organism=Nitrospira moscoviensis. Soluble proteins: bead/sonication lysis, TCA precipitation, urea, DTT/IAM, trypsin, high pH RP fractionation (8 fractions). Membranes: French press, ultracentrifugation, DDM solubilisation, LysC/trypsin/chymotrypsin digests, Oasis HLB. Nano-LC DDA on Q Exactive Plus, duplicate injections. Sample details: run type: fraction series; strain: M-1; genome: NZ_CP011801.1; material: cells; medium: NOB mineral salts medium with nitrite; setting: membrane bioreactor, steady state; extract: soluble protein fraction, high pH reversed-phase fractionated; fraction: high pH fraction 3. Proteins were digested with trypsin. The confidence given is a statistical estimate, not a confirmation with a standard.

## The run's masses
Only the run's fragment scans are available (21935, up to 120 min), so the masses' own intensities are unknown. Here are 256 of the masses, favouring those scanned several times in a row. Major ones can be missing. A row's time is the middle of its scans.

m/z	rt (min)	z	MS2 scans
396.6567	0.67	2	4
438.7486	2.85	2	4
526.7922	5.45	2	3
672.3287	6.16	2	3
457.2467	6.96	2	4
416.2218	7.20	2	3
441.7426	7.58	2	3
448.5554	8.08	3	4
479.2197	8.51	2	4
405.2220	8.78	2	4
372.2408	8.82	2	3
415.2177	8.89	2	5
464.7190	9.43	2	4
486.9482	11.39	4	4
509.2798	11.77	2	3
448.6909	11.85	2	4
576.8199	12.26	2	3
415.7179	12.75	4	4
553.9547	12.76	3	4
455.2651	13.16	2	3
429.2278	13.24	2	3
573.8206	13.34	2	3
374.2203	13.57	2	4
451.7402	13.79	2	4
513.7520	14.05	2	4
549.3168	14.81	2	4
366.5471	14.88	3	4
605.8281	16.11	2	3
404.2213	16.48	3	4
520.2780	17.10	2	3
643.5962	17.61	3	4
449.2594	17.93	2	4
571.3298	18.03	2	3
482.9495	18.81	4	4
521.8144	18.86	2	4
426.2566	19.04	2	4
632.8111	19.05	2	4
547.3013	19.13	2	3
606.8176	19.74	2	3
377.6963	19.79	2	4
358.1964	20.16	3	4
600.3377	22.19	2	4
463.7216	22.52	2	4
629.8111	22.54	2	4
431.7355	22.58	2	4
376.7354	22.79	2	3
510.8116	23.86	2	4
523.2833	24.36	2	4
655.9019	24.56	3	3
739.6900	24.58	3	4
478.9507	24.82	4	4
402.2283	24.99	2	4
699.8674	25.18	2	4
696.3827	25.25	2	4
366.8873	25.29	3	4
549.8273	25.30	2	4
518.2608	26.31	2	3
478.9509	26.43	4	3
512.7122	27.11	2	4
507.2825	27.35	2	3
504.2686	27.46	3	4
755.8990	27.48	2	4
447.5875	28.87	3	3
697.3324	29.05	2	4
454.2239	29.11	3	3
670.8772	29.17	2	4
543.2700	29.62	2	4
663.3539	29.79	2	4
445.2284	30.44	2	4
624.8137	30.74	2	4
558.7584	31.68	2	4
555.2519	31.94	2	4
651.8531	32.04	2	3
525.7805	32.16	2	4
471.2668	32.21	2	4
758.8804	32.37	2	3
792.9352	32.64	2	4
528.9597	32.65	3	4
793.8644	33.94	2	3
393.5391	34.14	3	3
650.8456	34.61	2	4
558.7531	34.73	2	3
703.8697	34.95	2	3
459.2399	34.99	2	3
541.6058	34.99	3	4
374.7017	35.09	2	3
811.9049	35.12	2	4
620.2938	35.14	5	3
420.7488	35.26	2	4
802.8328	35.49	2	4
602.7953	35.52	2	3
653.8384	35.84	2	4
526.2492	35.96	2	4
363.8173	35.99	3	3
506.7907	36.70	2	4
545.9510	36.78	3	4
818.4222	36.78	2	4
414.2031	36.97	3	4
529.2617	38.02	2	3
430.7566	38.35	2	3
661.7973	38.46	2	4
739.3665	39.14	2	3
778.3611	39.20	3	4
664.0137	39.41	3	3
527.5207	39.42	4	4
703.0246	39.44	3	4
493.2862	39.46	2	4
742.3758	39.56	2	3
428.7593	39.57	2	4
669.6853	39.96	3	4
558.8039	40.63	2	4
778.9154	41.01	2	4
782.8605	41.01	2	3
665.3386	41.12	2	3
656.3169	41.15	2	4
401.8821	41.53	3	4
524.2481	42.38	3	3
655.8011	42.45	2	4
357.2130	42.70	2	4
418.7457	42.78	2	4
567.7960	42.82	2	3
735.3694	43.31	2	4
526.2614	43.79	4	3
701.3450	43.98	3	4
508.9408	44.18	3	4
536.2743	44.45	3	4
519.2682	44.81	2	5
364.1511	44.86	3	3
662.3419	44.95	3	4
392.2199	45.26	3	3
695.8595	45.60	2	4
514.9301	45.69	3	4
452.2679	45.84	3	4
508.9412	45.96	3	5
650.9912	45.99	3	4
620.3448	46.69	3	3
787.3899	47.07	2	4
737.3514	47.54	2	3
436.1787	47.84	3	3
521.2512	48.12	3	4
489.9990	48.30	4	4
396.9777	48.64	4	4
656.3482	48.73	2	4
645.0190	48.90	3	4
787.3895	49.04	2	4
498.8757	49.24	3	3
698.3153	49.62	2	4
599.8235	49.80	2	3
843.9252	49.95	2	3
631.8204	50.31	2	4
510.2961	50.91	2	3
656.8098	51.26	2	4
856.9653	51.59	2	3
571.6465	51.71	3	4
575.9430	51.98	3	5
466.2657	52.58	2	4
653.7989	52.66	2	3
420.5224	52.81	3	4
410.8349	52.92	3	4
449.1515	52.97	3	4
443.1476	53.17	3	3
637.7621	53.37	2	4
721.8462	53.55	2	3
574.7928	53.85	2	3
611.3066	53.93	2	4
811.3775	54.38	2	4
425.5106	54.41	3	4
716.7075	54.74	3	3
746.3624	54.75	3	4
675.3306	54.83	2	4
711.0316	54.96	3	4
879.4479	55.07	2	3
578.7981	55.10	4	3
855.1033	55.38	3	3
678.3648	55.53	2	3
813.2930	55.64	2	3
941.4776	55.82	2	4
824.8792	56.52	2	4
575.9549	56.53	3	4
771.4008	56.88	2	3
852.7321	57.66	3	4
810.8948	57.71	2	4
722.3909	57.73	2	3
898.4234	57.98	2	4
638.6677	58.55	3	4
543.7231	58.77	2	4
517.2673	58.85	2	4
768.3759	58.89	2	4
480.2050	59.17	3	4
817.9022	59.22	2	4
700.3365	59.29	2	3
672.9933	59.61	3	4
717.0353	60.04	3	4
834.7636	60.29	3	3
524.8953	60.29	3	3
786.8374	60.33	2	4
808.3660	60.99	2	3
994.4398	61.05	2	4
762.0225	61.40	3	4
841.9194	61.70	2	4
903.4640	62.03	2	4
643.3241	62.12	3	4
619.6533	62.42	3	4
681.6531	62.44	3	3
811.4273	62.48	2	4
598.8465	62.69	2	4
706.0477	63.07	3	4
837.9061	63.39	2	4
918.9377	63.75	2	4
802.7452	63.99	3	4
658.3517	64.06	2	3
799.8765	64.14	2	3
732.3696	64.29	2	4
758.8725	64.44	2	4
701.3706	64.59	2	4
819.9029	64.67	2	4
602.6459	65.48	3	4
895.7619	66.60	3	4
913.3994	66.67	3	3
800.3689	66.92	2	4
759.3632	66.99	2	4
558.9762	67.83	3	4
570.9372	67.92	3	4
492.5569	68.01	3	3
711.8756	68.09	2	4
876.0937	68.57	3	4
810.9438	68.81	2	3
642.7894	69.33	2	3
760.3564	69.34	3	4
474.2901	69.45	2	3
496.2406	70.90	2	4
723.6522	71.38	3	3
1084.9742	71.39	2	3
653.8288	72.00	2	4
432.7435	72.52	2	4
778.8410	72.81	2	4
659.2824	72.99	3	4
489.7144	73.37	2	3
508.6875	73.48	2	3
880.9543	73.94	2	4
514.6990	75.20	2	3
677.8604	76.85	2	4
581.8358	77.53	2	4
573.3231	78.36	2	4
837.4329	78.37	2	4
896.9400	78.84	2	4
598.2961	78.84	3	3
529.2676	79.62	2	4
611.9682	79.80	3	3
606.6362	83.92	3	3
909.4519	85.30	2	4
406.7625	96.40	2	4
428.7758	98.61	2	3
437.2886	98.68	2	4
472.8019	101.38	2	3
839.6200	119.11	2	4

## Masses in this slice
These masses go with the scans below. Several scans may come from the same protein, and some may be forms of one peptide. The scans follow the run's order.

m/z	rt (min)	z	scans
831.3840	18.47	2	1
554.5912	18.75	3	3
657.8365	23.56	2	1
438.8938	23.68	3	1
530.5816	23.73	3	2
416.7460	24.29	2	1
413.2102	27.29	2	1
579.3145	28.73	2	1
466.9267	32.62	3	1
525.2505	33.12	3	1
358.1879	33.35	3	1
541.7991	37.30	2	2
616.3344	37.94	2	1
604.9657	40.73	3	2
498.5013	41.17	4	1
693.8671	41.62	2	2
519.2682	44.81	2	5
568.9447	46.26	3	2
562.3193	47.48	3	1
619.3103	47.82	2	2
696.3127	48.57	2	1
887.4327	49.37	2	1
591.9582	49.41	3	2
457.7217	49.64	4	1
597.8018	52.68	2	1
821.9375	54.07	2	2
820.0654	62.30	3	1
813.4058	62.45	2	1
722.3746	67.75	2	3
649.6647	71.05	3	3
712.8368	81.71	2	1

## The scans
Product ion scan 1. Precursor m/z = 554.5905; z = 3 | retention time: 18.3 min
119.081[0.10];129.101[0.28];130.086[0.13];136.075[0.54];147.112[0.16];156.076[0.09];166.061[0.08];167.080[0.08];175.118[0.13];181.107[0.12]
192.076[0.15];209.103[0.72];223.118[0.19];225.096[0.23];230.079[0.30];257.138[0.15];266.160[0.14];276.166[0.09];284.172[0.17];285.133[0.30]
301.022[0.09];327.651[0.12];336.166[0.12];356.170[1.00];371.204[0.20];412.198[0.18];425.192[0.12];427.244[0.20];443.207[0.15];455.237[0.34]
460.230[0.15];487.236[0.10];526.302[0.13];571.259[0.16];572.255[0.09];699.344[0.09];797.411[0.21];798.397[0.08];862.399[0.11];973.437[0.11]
Fragment matches:
129.10	y1-H2O
130.09	y1-NH3
136.08	imm(Y)
147.11	y1
257.14	a2
266.16	y2-H2O
284.17	y2
285.13	b2
327.65	b6-H2O(2+)
371.20	y3
425.19	b4-H2O
443.21	b4
571.26	b5
699.34	y6
862.40	y7
973.44	y8-NH3
Putative peptide: HFGTQTQYDNVSHK, 0.99
Protein: Ferric uptake regulation protein (fur, A0A0K2G8T7)

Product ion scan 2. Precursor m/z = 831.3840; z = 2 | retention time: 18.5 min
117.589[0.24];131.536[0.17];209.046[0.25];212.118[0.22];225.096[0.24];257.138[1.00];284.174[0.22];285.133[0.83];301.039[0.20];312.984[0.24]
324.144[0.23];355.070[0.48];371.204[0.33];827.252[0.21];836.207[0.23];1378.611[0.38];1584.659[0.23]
The same neutral mass as scan 1, in a different charge state and at about the same time. The peaks in common include scan 1's b2, y2 and y3.
Fragment matches:
257.14	a2
284.17	y2
285.13	b2
324.14	b3-H2O
371.20	y3
1378.61	b12
Putative peptide: HFGTQTQYDNVSHK, 0.60
Protein: Ferric uptake regulation protein (fur, A0A0K2G8T7), if the peptide is right

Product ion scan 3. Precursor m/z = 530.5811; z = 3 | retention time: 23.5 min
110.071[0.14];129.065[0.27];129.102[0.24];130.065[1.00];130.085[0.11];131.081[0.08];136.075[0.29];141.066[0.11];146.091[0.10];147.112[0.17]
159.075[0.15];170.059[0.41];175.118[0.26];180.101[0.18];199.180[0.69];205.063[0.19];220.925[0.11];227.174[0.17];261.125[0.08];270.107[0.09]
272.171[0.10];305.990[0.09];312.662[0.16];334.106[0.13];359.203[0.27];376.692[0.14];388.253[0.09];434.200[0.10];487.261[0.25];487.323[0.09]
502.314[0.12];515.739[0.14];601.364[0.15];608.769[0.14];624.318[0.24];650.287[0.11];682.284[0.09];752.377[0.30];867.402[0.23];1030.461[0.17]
Fragment matches:
110.07	imm(H)
129.07	int(GA)
136.08	imm(Y)
175.12	y1
199.18	a2
205.06	int(M(ox)G)
227.17	b2
261.13	int(IM(ox))
272.17	y2
312.66	y5(2+)
334.11	int(M(ox)GE)
359.20	y3
376.69	y7(2+)
434.20	y8(2+)
487.26	y4
515.74	y9(2+)
608.77	y11(2+)
624.32	y5
650.29	y12-CH4SO(2+)
682.28	y12(2+)
752.38	y7
867.40	y8
1030.46	y9
Putative peptide: IIM(ox)GEYDGAHQSPR, 0.99
Protein: Putative Cytochrome c (NITMOv2_0739, A0A0K2G8B3)

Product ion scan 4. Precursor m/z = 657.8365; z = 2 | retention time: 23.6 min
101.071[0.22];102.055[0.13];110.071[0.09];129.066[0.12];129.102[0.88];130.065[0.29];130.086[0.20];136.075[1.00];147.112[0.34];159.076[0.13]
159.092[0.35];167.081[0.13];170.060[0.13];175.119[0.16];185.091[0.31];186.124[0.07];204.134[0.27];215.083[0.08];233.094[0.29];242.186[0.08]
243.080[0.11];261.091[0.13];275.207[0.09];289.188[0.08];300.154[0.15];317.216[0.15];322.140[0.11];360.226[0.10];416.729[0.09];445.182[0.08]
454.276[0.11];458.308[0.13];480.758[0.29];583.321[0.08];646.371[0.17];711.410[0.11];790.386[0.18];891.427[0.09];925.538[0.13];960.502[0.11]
Fragment matches:
102.06	a1
110.07	imm(H)
129.10	y1-H2O
130.09	y1-NH3
147.11	y1
186.12	y2-H2O
204.13	y2
233.09	a2
243.08	b2-H2O
261.09	b2
317.22	y3
454.28	y4
583.32	y5
711.41	y6
925.54	y8
Putative peptide: EMETLKEHLGK, 0.99
Protein: Ferric uptake regulation protein (fur, A0A0K2G8T7)

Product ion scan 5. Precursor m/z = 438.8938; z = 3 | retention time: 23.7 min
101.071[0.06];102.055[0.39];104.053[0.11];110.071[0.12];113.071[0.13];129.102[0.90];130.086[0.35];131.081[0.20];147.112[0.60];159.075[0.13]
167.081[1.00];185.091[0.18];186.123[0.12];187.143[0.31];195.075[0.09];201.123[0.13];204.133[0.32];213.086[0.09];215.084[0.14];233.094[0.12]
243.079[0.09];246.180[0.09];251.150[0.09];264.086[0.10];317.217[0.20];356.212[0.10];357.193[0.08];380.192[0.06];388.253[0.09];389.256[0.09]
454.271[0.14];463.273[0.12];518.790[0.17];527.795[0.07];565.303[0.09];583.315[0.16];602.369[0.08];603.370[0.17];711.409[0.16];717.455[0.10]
The same neutral mass as scan 4, at another charge and at about the same time. Shared peaks include scan 4's y1, y2, y3, y4, y5 and y6.
Fragment matches:
102.06	a1
104.05	imm(M)
110.07	imm(H)
129.10	y1-H2O
130.09	y1-NH3
147.11	y1
186.12	y2-H2O
204.13	y2
233.09	a2
243.08	b2-H2O
251.15	int(HL)
317.22	y3
356.21	y6(2+)
380.19	int(EHL)
454.27	y4
463.27	y8(2+)
518.79	y9-H2O(2+)
527.80	y9(2+)
565.30	y5-H2O
583.32	y5
711.41	y6
Putative peptide: EMETLKEHLGK, 0.99
Protein: Ferric uptake regulation protein (fur, A0A0K2G8T7)

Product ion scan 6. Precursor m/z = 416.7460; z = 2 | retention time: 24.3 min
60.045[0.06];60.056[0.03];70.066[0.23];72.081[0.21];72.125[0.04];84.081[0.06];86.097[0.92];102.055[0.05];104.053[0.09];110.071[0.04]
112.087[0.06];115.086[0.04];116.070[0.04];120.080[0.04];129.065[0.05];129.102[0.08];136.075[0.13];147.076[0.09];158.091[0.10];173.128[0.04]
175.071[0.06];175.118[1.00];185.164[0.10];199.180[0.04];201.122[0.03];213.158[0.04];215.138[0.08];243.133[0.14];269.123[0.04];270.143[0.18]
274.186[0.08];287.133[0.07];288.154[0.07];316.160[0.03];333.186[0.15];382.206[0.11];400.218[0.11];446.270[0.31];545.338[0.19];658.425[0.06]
Fragment matches:
60.05	a1
72.08	imm(V)
86.10	imm(L/I)
112.09	imm(R-NH3)
147.08	a2
158.09	y1-NH3
173.13	int(SL-CO)
175.07	b2
175.12	y1
185.16	int(LV-CO)
201.12	int(SL)
213.16	int(LV)
270.14	b3-H2O
288.15	b3
316.16	y3-NH3
333.19	y3
446.27	y4
545.34	y5
658.43	y6
Putative peptide: SSLVLGTR, 0.99
Protein: Porphobilinogen deaminase (hemC, A0A0K2GB73)

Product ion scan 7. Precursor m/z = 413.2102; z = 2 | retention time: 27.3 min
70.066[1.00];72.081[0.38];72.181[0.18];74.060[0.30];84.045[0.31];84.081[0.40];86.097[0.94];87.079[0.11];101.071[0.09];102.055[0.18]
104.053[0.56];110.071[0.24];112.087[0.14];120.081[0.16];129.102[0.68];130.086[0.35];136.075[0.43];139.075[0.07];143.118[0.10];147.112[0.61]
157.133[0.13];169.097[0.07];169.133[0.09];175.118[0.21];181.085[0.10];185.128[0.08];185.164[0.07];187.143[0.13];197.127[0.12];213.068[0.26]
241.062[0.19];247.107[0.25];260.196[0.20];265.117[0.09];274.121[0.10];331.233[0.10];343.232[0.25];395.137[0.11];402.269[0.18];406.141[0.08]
Fragment matches:
84.05	imm(E-H2O)
84.08	imm(K-NH3)
86.10	imm(L/I)
102.06	a1
104.05	imm(M)
129.10	y1-H2O
130.09	y1-NH3
136.08	imm(Y)
147.11	y1
260.20	y2
265.12	a2
274.12	int(MAA)
331.23	y3
402.27	y4
406.14	b3-H2O
Putative peptide: EYMAALK, 0.75
Protein: Uncharacterized protein (NITMOv2_3773, A0A0K2GH35), if the peptide is right

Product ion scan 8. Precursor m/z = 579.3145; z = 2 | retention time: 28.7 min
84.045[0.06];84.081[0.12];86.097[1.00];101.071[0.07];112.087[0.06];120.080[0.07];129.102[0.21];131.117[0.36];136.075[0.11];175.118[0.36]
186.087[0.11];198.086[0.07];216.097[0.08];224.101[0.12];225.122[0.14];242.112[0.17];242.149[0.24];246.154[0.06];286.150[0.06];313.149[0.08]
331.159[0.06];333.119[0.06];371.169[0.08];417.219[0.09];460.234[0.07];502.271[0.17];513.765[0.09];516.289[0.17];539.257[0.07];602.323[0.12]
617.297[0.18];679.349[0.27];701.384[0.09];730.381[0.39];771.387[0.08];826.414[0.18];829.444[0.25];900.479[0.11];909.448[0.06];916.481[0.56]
Fragment matches:
84.05	imm(E-H2O)
86.10	imm(L/I)
101.07	imm(Q)
112.09	imm(R-NH3)
175.12	y1
198.09	int(QS-H2O)
216.10	int(QS)
225.12	b2-NH3
242.15	b2
246.15	y2
513.77	y9-H2O(2+)
602.32	y5
701.38	y6
829.44	y7
916.48	y8
Putative peptide: LQSQVNELAR, 0.99
Protein: Putative Murein lipoprotein (Modular protein) (NITMOv2_2049, A0A0K2GBY7)

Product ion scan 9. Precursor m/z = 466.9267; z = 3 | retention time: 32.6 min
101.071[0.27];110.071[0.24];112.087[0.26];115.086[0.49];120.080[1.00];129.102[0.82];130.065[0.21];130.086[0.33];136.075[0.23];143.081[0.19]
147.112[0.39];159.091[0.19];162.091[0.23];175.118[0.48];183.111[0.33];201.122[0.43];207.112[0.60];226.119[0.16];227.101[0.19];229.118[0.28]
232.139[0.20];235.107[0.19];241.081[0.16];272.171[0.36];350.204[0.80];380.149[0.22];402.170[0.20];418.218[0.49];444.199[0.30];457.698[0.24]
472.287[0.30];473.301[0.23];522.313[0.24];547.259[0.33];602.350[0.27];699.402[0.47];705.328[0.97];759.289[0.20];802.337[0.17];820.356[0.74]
Fragment matches:
101.07	imm(Q)
112.09	imm(R-NH3)
115.09	a2
129.10	y1-H2O
130.09	y1-NH3
143.08	b2
147.11	y1
Putative peptide: AAQQAAELEALRK, 0.60
Protein: Peptidoglycan-binding lipoprotein, OmpA family (Modular protein) (NITMOv2_1352, A0A0K2GA06), if the peptide is right

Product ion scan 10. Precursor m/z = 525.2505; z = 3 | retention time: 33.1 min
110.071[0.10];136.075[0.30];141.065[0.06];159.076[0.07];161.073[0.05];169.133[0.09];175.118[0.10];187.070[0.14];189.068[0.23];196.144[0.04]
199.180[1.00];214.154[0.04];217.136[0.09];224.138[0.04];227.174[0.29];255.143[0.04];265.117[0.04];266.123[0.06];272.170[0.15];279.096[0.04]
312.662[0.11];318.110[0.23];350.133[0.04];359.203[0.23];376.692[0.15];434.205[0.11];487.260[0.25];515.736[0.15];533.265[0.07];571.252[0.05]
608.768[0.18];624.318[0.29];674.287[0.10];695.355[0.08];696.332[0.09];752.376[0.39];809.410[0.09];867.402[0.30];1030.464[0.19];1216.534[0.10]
Compared with scan 3, this peptide measures about 15.99 Da lighter. The peaks in common include scan 3's y5(2+), y7, y7(2+), y8, y8(2+), y9, y9(2+) and y11(2+). Shifted by that mass, divided by the ion's charge: scan 3's y12(2+) to 674.29.
Fragment matches:
110.07	imm(H)
136.08	imm(Y)
159.08	int(GE-CO)
161.07	int(MG-CO)
175.12	y1
187.07	int(GE)
189.07	int(MG)
199.18	a2
227.17	b2
255.14	y2-NH3
266.12	int(HQ)
272.17	y2
279.10	int(YD)
312.66	y5(2+)
318.11	int(MGE)
350.13	int(GEY)
359.20	y3
376.69	y7(2+)
434.21	y8(2+)
487.26	y4
515.74	y9(2+)
571.25	y10-H2O(2+)
608.77	y11(2+)
624.32	y5
674.29	y12(2+)
695.36	y6
752.38	y7
867.40	y8
1030.46	y9
1216.53	y11
Putative peptide: IIMGEYDGAHQSPR, 0.99
Protein: Putative Cytochrome c (NITMOv2_0739, A0A0K2G8B3)

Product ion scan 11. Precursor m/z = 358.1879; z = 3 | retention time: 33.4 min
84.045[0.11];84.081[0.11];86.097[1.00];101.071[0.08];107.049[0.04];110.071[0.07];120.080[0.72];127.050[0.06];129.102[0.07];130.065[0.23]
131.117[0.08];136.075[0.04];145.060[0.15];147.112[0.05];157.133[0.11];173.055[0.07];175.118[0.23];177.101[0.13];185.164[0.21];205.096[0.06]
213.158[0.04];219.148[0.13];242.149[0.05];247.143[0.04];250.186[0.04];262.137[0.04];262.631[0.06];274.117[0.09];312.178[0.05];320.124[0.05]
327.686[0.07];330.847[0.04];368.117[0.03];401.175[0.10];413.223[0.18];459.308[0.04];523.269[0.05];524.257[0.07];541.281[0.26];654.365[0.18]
Fragment matches:
84.05	imm(Q-NH3)
86.10	imm(L/I)
101.07	imm(Q)
110.07	imm(H)
120.08	imm(F)
145.06	a2
173.06	b2
175.12	y1
177.10	int(GF-CO)
185.16	int(VI-CO)
205.10	int(GF)
213.16	int(VI)
219.15	int(FV-CO)
242.15	int(IQ)
247.14	int(FV)
262.14	y4-H2O(2+)
262.63	y4-NH3(2+)
312.18	y2
320.12	b3
327.69	y5(2+)
413.22	y3
523.27	y4-H2O
524.26	y4-NH3
541.28	y4
654.37	y5
Putative peptide: N(deam)GFVIQTHR, 0.98
Protein: Ferric uptake regulation protein (fur, A0A0K2G8T7)

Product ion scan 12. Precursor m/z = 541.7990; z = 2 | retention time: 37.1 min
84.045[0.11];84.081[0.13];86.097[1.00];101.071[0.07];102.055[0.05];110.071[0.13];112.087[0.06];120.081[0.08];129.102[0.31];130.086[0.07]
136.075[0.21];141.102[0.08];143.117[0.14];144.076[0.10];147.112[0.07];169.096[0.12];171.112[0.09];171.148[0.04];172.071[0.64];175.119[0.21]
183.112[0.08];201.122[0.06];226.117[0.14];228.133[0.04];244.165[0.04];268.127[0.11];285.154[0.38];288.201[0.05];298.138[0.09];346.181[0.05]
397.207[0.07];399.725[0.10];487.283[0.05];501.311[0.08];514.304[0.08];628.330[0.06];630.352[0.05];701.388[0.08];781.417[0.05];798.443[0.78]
Fragment matches:
84.05	imm(E-H2O)
86.10	imm(L/I)
102.06	imm(E)
112.09	imm(R-NH3)
141.10	int(PA-CO)
143.12	int(GI-CO)
144.08	a2
169.10	int(PA)
171.11	int(GI)
172.07	b2
175.12	y1
228.13	int(IN)
268.13	b3-NH3
285.15	b3
298.14	int(PAE)
397.21	int(PAEV)
399.73	y7(2+)
501.31	y4
630.35	y5
701.39	y6
781.42	y7-NH3
798.44	y7
Putative peptide: NGIPAEVINR, 0.99
Protein: Methyltransferase FkbM domain-containing protein (NITMOv2_3503, A0A0K2GG09)

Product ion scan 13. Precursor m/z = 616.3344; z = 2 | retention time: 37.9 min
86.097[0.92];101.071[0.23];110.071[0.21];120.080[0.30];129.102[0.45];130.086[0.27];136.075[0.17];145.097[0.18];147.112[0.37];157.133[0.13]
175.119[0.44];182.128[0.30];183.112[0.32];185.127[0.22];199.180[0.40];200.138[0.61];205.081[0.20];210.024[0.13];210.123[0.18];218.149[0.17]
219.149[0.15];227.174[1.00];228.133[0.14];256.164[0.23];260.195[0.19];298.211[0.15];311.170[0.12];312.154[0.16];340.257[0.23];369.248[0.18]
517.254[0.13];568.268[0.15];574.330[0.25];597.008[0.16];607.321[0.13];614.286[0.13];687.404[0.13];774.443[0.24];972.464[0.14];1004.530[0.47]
Fragment matches:
86.10	imm(L/I)
101.07	a1
175.12	y1
200.14	a2
210.12	b2-H2O
228.13	b2
311.17	b3-H2O
312.15	b3-NH3
574.33	y5
607.32	prec-H2O(2+)
687.40	y6
774.44	y7
1004.53	y9
Putative peptide: QVTESLSLAQR, 0.99
Protein: histidine kinase (NITMOv2_2688, A0A0K2GDR7)

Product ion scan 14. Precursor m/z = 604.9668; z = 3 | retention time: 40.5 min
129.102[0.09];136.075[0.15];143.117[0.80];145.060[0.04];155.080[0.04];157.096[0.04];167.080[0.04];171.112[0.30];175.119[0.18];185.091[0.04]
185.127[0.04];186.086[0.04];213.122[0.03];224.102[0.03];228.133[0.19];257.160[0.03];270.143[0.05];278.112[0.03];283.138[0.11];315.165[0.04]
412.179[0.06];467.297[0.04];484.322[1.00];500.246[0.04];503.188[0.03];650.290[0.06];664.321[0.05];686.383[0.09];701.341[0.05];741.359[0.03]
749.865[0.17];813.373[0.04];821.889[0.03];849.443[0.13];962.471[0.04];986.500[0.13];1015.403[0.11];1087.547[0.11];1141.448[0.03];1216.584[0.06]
Fragment matches:
129.10	int(VG-CO)
136.08	imm(Y)
143.12	a2
145.06	int(GS)
155.08	int(PG)
157.10	int(VG)
167.08	int(SP-H2O)
171.11	b2
175.12	y1
185.09	int(SP)
186.09	int(GQ)
228.13	b3
257.16	y2-NH3
283.14	int(PGQ)
315.17	b4
412.18	int(PGQE)
467.30	y4-NH3
484.32	y4
503.19	int(HYSD)
650.29	int(PGQETH)
686.38	y6
701.34	y12(2+)
749.87	y13(2+)
813.37	y15-NH3(2+)
821.89	y15(2+)
849.44	y7
986.50	y8
1087.55	y9
1216.58	y10
Putative peptide: AVGSPGQETHYSDPLVR, 0.99
Protein: Methyltransferase FkbM domain-containing protein (NITMOv2_3503, A0A0K2GG09)

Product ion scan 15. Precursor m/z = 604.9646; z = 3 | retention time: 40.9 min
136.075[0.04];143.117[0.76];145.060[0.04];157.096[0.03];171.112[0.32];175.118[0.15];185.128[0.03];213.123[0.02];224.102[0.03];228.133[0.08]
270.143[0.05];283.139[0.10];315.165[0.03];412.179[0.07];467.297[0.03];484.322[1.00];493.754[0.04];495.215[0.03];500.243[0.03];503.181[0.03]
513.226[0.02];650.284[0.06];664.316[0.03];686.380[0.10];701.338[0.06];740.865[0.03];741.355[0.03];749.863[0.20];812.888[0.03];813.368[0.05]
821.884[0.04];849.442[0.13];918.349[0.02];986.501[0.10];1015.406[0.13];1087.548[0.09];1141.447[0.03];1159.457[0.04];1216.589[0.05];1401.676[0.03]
Same precursor as scan 14 and at about the same time. Shared peaks include that scan's y6, y7, y8, y9, y10, y12(2+), y13(2+) and y15(2+).
Fragment matches:
136.08	imm(Y)
143.12	a2
145.06	int(GS)
157.10	int(VG)
171.11	b2
175.12	y1
228.13	b3
283.14	int(PGQ)
315.17	b4
412.18	int(PGQE)
467.30	y4-NH3
484.32	y4
493.75	y8(2+)
513.23	int(PGQET)
650.28	int(PGQETH)
664.32	y11-NH3(2+)
686.38	y6
701.34	y12(2+)
740.87	y13-H2O(2+)
741.36	y13-NH3(2+)
749.86	y13(2+)
812.89	y15-H2O(2+)
821.88	y15(2+)
849.44	y7
986.50	y8
1087.55	y9
1216.59	y10
1401.68	y12
Putative peptide: AVGSPGQETHYSDPLVR, 0.99
Protein: Methyltransferase FkbM domain-containing protein (NITMOv2_3503, A0A0K2GG09)

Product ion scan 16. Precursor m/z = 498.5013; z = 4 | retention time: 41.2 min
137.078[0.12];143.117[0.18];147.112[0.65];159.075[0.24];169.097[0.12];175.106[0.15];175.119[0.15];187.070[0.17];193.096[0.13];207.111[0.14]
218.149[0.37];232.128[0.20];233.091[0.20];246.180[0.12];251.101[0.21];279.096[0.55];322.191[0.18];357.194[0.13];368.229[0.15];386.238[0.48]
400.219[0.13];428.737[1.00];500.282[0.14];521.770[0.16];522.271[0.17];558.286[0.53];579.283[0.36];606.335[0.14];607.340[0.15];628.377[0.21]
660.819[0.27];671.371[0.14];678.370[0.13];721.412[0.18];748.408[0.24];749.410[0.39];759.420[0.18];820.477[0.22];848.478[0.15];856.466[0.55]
Fragment matches:
147.11	y1
159.08	b2
169.10	int(PA)
187.07	int(DA)
218.15	y2
251.10	int(YD-CO)
279.10	int(YD)
357.19	int(PMK)
368.23	b4-H2O
386.24	b4
400.22	int(KVDG)
428.74	y8(2+)
500.28	y5
521.77	y10(2+)
522.27	y10(2+) iso1
558.29	b6
579.28	y11(2+)
628.38	y6
660.82	y12(2+)
671.37	b7
759.42	y7
856.47	y8
Putative peptide: GTKVDGIYDADPMKNPAAK, 0.99
Protein: Uridylate kinase (pyrH, A0A0K2GB29)

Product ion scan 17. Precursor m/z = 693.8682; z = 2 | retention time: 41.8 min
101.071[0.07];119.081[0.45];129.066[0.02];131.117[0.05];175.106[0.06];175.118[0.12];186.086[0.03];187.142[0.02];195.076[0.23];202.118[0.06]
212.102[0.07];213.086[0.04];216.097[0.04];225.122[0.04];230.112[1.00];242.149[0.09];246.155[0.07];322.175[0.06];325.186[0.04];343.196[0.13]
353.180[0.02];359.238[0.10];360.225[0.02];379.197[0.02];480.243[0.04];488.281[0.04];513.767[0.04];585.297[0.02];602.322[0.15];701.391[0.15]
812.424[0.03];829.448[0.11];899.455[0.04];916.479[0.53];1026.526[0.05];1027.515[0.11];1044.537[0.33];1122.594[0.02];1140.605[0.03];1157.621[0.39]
Relative to scan 8, this peptide measures about 229.11 Da heavier. The peaks in common include scan 8's y1, y2, y5, y6, y7 and y8.
Fragment matches:
101.07	imm(Q)
175.12	y1
202.12	a2
212.10	b2-H2O
213.09	b2-NH3
216.10	int(QS)
230.11	b2
242.15	int(QL)
246.16	y2
325.19	b3-H2O
343.20	b3
359.24	y3
488.28	y4
513.77	y9-H2O(2+)
585.30	y5-NH3
602.32	y5
701.39	y6
812.42	y7-NH3
829.45	y7
899.46	b8
916.48	y8
1026.53	y9-H2O
1027.52	y9-NH3
1044.54	y9
1157.62	y10
Putative peptide: TQLQSQVNELAR, 0.99
Protein: Putative Murein lipoprotein (Modular protein) (NITMOv2_2049, A0A0K2GBY7)

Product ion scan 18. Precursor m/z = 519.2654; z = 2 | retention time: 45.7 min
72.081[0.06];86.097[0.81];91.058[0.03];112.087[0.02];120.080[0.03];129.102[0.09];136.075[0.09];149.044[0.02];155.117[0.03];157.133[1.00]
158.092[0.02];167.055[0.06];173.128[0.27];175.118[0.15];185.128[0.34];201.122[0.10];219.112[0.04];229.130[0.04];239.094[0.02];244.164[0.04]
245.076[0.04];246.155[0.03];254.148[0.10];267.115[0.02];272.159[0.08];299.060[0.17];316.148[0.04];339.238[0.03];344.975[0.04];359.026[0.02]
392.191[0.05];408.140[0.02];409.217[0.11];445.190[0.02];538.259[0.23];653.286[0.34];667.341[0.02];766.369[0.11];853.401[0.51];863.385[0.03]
Fragment matches:
86.10	imm(L/I)
112.09	imm(R-NH3)
136.08	imm(Y)
157.13	a2
158.09	y1-NH3
173.13	int(LS-CO)
175.12	y1
185.13	b2
201.12	int(LS)
229.13	y2-NH3
244.16	a3
245.08	int(DE)
246.16	y2
254.15	b3-H2O
272.16	b3
316.15	int(SLD)
392.19	y3-NH3
408.14	int(DEY)
409.22	y3
445.19	int(SLDE)
538.26	y4
653.29	y5
766.37	y6
853.40	y7
Putative peptide: ALSLDEYAR, 0.99
Protein: Methyltransferase FkbM domain-containing protein (NITMOv2_3503, A0A0K2GG09)

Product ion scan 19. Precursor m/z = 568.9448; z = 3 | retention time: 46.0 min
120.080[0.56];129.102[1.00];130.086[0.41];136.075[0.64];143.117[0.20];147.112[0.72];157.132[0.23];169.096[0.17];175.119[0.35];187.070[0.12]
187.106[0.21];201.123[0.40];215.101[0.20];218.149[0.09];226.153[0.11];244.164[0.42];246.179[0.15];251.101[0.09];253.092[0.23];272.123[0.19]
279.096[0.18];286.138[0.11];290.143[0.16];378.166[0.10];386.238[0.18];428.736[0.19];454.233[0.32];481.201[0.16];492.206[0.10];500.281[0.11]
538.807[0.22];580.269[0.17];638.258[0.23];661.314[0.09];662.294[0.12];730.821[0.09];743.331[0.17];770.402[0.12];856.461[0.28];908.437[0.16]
Against scan 16, this peptide measures about 286.16 Da lighter. The peaks in common include scan 16's y1, y2, y5, y8 and y8(2+). Moved by the same mass: that scan's b6 to 272.12 (b3 here).
Fragment matches:
129.10	y1-H2O
130.09	y1-NH3
136.08	imm(Y)
147.11	y1
187.11	a2
201.12	y2-NH3
215.10	b2
218.15	y2
272.12	b3
286.14	int(DGI)
386.24	y4
428.74	y8(2+)
500.28	y5
856.46	y8
Putative peptide: VDGIYDADPMKNPAAK, 0.90
Protein: Uridylate kinase (pyrH, A0A0K2GB29)
Further peaks fit a co-eluting peptide: DIHDVYFVK, 2+, precursor 568.29. Ions: y2 246.18, b4 481.20, b5 580.27, b6 743.33, y6 770.40

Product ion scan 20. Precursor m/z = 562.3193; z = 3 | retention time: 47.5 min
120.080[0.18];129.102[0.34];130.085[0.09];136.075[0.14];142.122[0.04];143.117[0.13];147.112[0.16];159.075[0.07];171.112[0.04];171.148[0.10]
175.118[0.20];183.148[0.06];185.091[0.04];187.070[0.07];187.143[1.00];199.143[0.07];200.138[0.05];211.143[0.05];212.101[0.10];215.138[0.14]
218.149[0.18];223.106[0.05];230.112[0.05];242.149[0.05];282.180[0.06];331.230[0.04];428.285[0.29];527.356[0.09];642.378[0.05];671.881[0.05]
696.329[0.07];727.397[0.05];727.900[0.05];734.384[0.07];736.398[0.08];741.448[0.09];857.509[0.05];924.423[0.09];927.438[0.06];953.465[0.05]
Fragment matches:
129.10	y1-H2O
130.09	y1-NH3
147.11	y1
183.15	int(PL-CO)
187.14	a2
200.14	y2-H2O
211.14	int(PL)
212.10	int(QT-H2O)
215.14	b2
218.15	y2
230.11	int(QT)
242.15	int(IQ)
282.18	int(PLA)
331.23	y3
428.29	y4
527.36	y5
642.38	y6
671.88	y13(2+)
727.40	y14-NH3(2+)
727.90	y14-NH3(2+) iso1
741.45	y7
Putative peptide: TIQTSGDKIVDVPLAK, 0.99
Protein: Porphobilinogen deaminase (hemC, A0A0K2GB73)

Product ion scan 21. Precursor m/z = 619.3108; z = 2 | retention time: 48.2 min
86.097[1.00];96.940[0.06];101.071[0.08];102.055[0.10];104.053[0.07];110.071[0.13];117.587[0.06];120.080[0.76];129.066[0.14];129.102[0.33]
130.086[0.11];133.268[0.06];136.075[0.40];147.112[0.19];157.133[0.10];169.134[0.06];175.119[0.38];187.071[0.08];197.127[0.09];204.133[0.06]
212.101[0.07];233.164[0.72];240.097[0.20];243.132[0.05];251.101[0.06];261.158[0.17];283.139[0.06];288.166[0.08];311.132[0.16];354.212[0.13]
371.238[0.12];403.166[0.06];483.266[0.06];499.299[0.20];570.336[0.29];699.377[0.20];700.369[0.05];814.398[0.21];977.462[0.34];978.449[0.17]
Fragment matches:
86.10	imm(L/I)
101.07	int(AG-CO)
102.06	imm(E)
120.08	imm(F)
129.07	int(AG)
136.08	imm(Y)
169.13	int(PV-CO)
175.12	y1
197.13	int(PV)
233.16	a2
261.16	b2
354.21	y3-NH3
371.24	y3
499.30	y5
570.34	y6
699.38	y7
814.40	y8
977.46	y9
Putative peptide: FIYDEAGAPVR, 0.99
Protein: histidine kinase (NITMOv2_2688, A0A0K2GDR7)

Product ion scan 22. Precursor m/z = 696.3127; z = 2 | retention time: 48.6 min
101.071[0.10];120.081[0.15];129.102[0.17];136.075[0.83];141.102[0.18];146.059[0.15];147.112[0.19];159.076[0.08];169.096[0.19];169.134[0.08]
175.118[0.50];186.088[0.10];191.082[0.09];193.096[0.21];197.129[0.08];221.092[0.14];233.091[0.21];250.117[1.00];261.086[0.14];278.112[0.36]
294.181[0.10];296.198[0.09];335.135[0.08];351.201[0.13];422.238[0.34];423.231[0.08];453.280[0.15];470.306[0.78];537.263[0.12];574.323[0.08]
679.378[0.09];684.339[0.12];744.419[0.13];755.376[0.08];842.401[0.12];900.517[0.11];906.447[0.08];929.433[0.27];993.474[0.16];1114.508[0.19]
Fragment matches:
101.07	imm(Q)
120.08	imm(F)
129.10	y1-H2O
136.08	imm(Y)
147.11	y1
159.08	int(SA)
186.09	int(GQ)
193.10	int(YG-CO)
221.09	int(YG)
250.12	a2
261.09	b2-NH3
278.11	b2
294.18	y2
335.14	b3
351.20	y3
422.24	y4
537.26	y5
684.34	y6
755.38	y7
842.40	y8
929.43	y9
1114.51	y11
Putative peptide: NYGQSSAFDAGFK, 0.99
Protein: Glycosyl transferase, family 2 (NITMOv2_4432, A0A0K2GJK4)

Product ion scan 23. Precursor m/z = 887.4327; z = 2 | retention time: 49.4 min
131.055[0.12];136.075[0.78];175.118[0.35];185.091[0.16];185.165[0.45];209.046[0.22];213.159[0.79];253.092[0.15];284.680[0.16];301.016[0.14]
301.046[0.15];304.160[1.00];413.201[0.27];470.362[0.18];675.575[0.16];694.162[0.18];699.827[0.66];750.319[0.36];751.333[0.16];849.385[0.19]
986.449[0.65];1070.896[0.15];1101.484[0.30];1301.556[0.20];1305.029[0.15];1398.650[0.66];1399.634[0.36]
Fragment matches:
136.08	imm(Y)
175.12	y1
185.09	int(PS)
185.17	a2
213.16	b2
253.09	int(DH)
304.16	y2
413.20	int(PSID)
699.83	y12(2+)
750.32	y6
849.39	y7
986.45	y8
1101.48	y9
1398.65	y12
Putative peptide: VLYPSIDHVTTEDER, 0.99
Protein: Hemerythrin-like domain-containing protein (NITMOv2_3944, A0A0K2GHI6)

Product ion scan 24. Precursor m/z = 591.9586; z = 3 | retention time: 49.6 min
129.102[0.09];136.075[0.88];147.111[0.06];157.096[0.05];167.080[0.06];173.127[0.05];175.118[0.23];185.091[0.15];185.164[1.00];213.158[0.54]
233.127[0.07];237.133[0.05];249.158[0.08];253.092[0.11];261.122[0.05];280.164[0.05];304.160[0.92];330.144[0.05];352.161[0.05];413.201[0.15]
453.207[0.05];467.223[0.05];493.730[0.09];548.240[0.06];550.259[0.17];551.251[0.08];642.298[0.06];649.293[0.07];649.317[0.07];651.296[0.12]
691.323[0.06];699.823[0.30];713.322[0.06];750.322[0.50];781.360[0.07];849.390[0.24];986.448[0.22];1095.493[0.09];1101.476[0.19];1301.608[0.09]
The same neutral mass as scan 23, at another charge and at about the same time. Recurring here: that scan's b2, y1, y2, y6, y7, y8, y9 and y12(2+).
Fragment matches:
136.08	imm(Y)
157.10	int(PS-CO)
167.08	int(PS-H2O)
175.12	y1
185.09	int(PS)
185.16	a2
213.16	b2
233.13	int(YP-CO)
237.13	int(HV)
253.09	int(DH)
261.12	int(YP)
304.16	y2
352.16	int(DHV)
413.20	int(PSID)
453.21	int(SIDH)
493.73	y8(2+)
550.26	int(PSIDH)
642.30	y11-H2O(2+)
651.30	y11(2+)
699.82	y12(2+)
750.32	y6
781.36	y13(2+)
849.39	y7
986.45	y8
1101.48	y9
Putative peptide: VLYPSIDHVTTEDER, 0.99
Protein: Hemerythrin-like domain-containing protein (NITMOv2_3944, A0A0K2GHI6)

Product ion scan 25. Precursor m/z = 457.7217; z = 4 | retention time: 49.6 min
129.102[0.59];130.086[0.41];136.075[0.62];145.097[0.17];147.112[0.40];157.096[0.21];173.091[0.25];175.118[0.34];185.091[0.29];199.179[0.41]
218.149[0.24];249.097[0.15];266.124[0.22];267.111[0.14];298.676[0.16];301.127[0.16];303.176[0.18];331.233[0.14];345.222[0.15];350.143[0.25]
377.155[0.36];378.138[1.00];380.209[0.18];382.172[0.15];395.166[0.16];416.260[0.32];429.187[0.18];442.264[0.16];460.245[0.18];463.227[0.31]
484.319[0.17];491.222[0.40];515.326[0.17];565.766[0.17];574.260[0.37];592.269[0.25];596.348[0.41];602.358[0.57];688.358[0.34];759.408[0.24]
Fragment matches:
129.10	y1-H2O
130.09	y1-NH3
136.08	imm(Y)
145.10	int(TA-CO)
147.11	y1
173.09	int(TA)
218.15	y2
266.12	int(HQ)
298.68	y5(2+)
301.13	int(YH)
331.23	y3
377.16	b3-H2O
378.14	b3-NH3
380.21	y6(2+)
395.17	b3
429.19	int(YHQ)
442.26	y4-NH3
491.22	b4-NH3
565.77	y9-H2O(2+)
592.27	b5-NH3
596.35	y5
759.41	y6
Putative peptide: QEHITAEEMYHQLAK, 0.90
Protein: Ferric uptake regulation protein (fur, A0A0K2G8T7)

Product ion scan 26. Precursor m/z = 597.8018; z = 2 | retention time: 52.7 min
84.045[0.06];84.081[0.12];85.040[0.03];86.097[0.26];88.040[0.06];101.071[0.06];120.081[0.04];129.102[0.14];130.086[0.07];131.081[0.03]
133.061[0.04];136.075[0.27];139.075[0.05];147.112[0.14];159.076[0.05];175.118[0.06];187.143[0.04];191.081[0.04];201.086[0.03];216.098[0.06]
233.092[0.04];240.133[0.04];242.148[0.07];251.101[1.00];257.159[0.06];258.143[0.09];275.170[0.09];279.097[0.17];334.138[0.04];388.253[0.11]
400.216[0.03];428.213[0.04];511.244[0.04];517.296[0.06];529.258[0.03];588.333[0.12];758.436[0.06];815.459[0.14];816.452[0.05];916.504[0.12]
Fragment matches:
84.05	imm(E-H2O)
84.08	imm(K-NH3)
86.10	imm(L/I)
88.04	a1
101.07	imm(Q)
129.10	y1-H2O
130.09	y1-NH3
131.08	int(TG-CO)
136.08	imm(Y)
147.11	y1
159.08	int(TG)
201.09	int(AE)
216.10	int(TGG)
242.15	int(LQ)
251.10	a2
257.16	y2-H2O
258.14	y2-NH3
275.17	y2
279.10	b2
388.25	y3
517.30	y4
588.33	y5
758.44	y7
815.46	y8
916.50	y9
Putative peptide: DYTGGLAELQK, 0.99
Protein: Uncharacterized protein (NITMOv2_3773, A0A0K2GH35)

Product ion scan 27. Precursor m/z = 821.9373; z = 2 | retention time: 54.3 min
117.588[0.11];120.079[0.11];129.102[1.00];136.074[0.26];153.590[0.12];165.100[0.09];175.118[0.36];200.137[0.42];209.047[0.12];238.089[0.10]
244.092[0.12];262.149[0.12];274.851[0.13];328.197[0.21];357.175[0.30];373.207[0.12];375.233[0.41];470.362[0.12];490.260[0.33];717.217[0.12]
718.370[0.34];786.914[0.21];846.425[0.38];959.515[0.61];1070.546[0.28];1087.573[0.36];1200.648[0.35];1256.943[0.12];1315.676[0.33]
Fragment matches:
175.12	y1
200.14	b2
244.09	int(QD)
262.15	y2
328.20	b3
357.18	int(QDL)
375.23	y3
490.26	y4
718.37	y6
846.43	y7
959.52	y8
1070.55	y9-NH3
1087.57	y9
1200.65	y10
1315.68	y11
Putative peptide: AKQDLQIQLDDLSR, 0.99
Protein: Putative Murein lipoprotein (Modular protein) (NITMOv2_2049, A0A0K2GBY7)

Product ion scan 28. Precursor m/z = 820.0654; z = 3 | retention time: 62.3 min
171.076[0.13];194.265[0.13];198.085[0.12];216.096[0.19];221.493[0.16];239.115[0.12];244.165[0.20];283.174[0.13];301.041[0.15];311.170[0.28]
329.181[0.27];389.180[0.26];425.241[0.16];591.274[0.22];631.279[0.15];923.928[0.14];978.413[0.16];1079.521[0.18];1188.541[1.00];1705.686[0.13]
Fragment matches:
198.09	b2-H2O
216.10	b2
239.12	int(TH)
311.17	b3-H2O
329.18	b3
425.24	b4-NH3
591.27	y5
923.93	y17(2+)
978.41	y9
1188.54	y11
Putative peptide: QSLLAVGYAETHPIASNDTEEGR, 0.90
Protein: Peptidoglycan-binding lipoprotein, OmpA family (Modular protein) (NITMOv2_1352, A0A0K2GA06)

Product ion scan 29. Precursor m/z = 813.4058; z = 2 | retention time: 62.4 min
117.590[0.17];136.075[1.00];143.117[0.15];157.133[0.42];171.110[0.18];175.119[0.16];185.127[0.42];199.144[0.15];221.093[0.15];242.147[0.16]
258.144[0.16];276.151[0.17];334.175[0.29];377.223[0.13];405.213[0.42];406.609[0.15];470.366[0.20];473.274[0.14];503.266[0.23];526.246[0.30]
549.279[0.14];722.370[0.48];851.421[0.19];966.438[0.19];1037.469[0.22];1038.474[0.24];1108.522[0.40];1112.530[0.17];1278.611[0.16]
Fragment matches:
136.08	imm(Y)
143.12	int(GL-CO)
157.13	a2
171.11	int(GL)
185.13	b2
221.09	int(YG)
242.15	int(GLA)
258.14	y2-H2O
276.15	y2
334.18	int(LYG)
405.21	b4
526.25	y4
722.37	y6
851.42	y7
966.44	y8
1037.47	y9
1038.47	y9 iso1
1108.52	y10
1278.61	y12
Putative peptide: ALYGLAADEPVSYEK, 0.99
Protein: histidine kinase (NITMOv2_2688, A0A0K2GDR7)

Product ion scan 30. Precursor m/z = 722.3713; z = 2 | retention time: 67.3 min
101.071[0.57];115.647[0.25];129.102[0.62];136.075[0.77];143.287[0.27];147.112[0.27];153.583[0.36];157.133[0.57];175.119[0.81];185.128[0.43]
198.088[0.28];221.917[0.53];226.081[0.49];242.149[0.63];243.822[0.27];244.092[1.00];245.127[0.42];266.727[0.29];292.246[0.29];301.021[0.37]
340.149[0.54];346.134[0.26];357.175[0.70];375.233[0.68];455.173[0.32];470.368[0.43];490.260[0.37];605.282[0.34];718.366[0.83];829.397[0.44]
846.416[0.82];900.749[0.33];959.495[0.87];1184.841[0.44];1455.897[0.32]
Against scan 27, this peptide measures about 199.13 Da lighter. The peaks in common include that scan's y1, y3, y4, y6 and y7.
Fragment matches:
101.07	a1
175.12	y1
226.08	b2-H2O
242.15	int(LQ)
244.09	b2
245.13	y2-NH3
340.15	b3-NH3
357.18	b3
375.23	y3
490.26	y4
605.28	y5
718.37	y6
829.40	y7-NH3
846.42	y7
Putative peptide: QDLQIQLDDLSR, 0.99
Protein: Putative Murein lipoprotein (Modular protein) (NITMOv2_2049, A0A0K2GBY7)

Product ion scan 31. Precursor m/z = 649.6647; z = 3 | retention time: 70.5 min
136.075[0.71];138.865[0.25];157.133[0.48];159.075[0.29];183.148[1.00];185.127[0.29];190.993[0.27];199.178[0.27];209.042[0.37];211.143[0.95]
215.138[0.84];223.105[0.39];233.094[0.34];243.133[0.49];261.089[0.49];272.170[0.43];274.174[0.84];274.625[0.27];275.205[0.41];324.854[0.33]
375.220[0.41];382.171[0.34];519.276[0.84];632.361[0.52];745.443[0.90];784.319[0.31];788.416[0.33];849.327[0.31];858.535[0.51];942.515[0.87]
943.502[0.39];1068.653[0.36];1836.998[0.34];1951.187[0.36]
Fragment matches: -
Putative peptide: no peptide assigned

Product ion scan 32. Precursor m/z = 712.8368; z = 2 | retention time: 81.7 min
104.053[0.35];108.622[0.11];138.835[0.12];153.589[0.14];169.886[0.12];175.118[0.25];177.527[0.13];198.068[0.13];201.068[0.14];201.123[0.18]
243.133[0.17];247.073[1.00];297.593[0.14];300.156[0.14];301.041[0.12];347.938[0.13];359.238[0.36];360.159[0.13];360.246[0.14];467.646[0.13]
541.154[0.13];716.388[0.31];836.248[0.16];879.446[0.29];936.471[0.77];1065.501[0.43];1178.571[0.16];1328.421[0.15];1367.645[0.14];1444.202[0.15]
Fragment matches:
104.05	imm(M)
175.12	y1
243.13	int(IE)
247.07	b2
359.24	y3
360.16	b3
716.39	y6
879.45	y7
936.47	y8
Putative peptide: MDIEGYELDALR, 0.99
Protein: Methyltransferase FkbM domain-containing protein (NITMOv2_3503, A0A0K2GG09)

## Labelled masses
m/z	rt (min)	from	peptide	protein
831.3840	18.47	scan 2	HFGTQTQYDNVSHK (uncertain)	fur, if the peptide is right
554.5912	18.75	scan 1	HFGTQTQYDNVSHK	fur
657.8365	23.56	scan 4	EMETLKEHLGK	fur
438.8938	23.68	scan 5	EMETLKEHLGK	fur
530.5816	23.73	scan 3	IIM(ox)GEYDGAHQSPR	Putative Cytochrome c (A0A0K2G8B3)
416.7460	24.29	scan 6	SSLVLGTR	hemC
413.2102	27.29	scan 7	EYMAALK (uncertain)	Uncharacterized protein (A0A0K2GH35), if the peptide is right
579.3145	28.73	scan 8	LQSQVNELAR	Putative Murein lipoprotein (Modular protein) (A0A0K2GBY7)
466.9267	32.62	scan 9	AAQQAAELEALRK (uncertain)	Peptidoglycan-binding lipoprotein, OmpA family (Modular protein) (A0A0K2GA06), if the peptide is right
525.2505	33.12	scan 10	IIMGEYDGAHQSPR	Putative Cytochrome c (A0A0K2G8B3)
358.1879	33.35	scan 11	N(deam)GFVIQTHR	fur
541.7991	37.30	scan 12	NGIPAEVINR	Methyltransferase FkbM domain-containing protein (A0A0K2GG09)
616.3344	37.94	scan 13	QVTESLSLAQR	histidine kinase (A0A0K2GDR7)
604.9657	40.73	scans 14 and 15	AVGSPGQETHYSDPLVR	Methyltransferase FkbM domain-containing protein (A0A0K2GG09)
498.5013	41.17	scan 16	GTKVDGIYDADPMKNPAAK	pyrH
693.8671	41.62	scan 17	TQLQSQVNELAR	Putative Murein lipoprotein (Modular protein) (A0A0K2GBY7)
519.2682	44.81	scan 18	ALSLDEYAR	Methyltransferase FkbM domain-containing protein (A0A0K2GG09)
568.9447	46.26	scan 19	VDGIYDADPMKNPAAK	pyrH
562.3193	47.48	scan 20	TIQTSGDKIVDVPLAK	hemC
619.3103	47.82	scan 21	FIYDEAGAPVR	histidine kinase (A0A0K2GDR7)
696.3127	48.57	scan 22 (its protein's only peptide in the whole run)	NYGQSSAFDAGFK	Glycosyl transferase, family 2 (A0A0K2GJK4) (rests on one peptide)
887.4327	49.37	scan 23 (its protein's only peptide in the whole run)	VLYPSIDHVTTEDER	Hemerythrin-like domain-containing protein (A0A0K2GHI6) (rests on one peptide)
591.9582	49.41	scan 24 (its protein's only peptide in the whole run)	VLYPSIDHVTTEDER	Hemerythrin-like domain-containing protein (A0A0K2GHI6) (rests on one peptide)
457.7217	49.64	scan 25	QEHITAEEMYHQLAK	fur
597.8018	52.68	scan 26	DYTGGLAELQK	Uncharacterized protein (A0A0K2GH35)
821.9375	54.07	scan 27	AKQDLQIQLDDLSR	Putative Murein lipoprotein (Modular protein) (A0A0K2GBY7)
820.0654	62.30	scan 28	QSLLAVGYAETHPIASNDTEEGR	Peptidoglycan-binding lipoprotein, OmpA family (Modular protein) (A0A0K2GA06)
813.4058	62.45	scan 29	ALYGLAADEPVSYEK	histidine kinase (A0A0K2GDR7)
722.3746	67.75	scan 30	QDLQIQLDDLSR	Putative Murein lipoprotein (Modular protein) (A0A0K2GBY7)
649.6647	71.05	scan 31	no label	-
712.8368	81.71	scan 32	MDIEGYELDALR	Methyltransferase FkbM domain-containing protein (A0A0K2GG09)

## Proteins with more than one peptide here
- Scans 1, 4, 5, 11 and 25: 4 peptides of Ferric uptake regulation protein (fur, A0A0K2G8T7). These scans cover residues 7-17, 36-50, 77-90 and 123-131 of its 143 residues. Scan 2 may belong here too.
- Scans 6 and 20: 2 peptides of Porphobilinogen deaminase (hemC, A0A0K2GB73). These scans cover residues 9-16 and 45-60 of its 315 residues.
- Scans 8, 17, 27 and 30: 4 peptides of Putative Murein lipoprotein (Modular protein) (NITMOv2_2049, A0A0K2GBY7). These scans cover residues 52-77 of its 135 residues.
- Scans 12, 14, 15, 18 and 32: 4 peptides of Methyltransferase FkbM domain-containing protein (NITMOv2_3503, A0A0K2GG09). These scans cover residues 116-142, 147-155 and 166-177 of its 232 residues.
- Scans 13, 21 and 29: 3 peptides of histidine kinase (NITMOv2_2688, A0A0K2GDR7). These scans cover residues 369-379, 399-409 and 434-448 of its 939 residues.
- Scans 16 and 19: 2 peptides of Uridylate kinase (pyrH, A0A0K2GB29). These scans cover residues 161-179 of its 241 residues.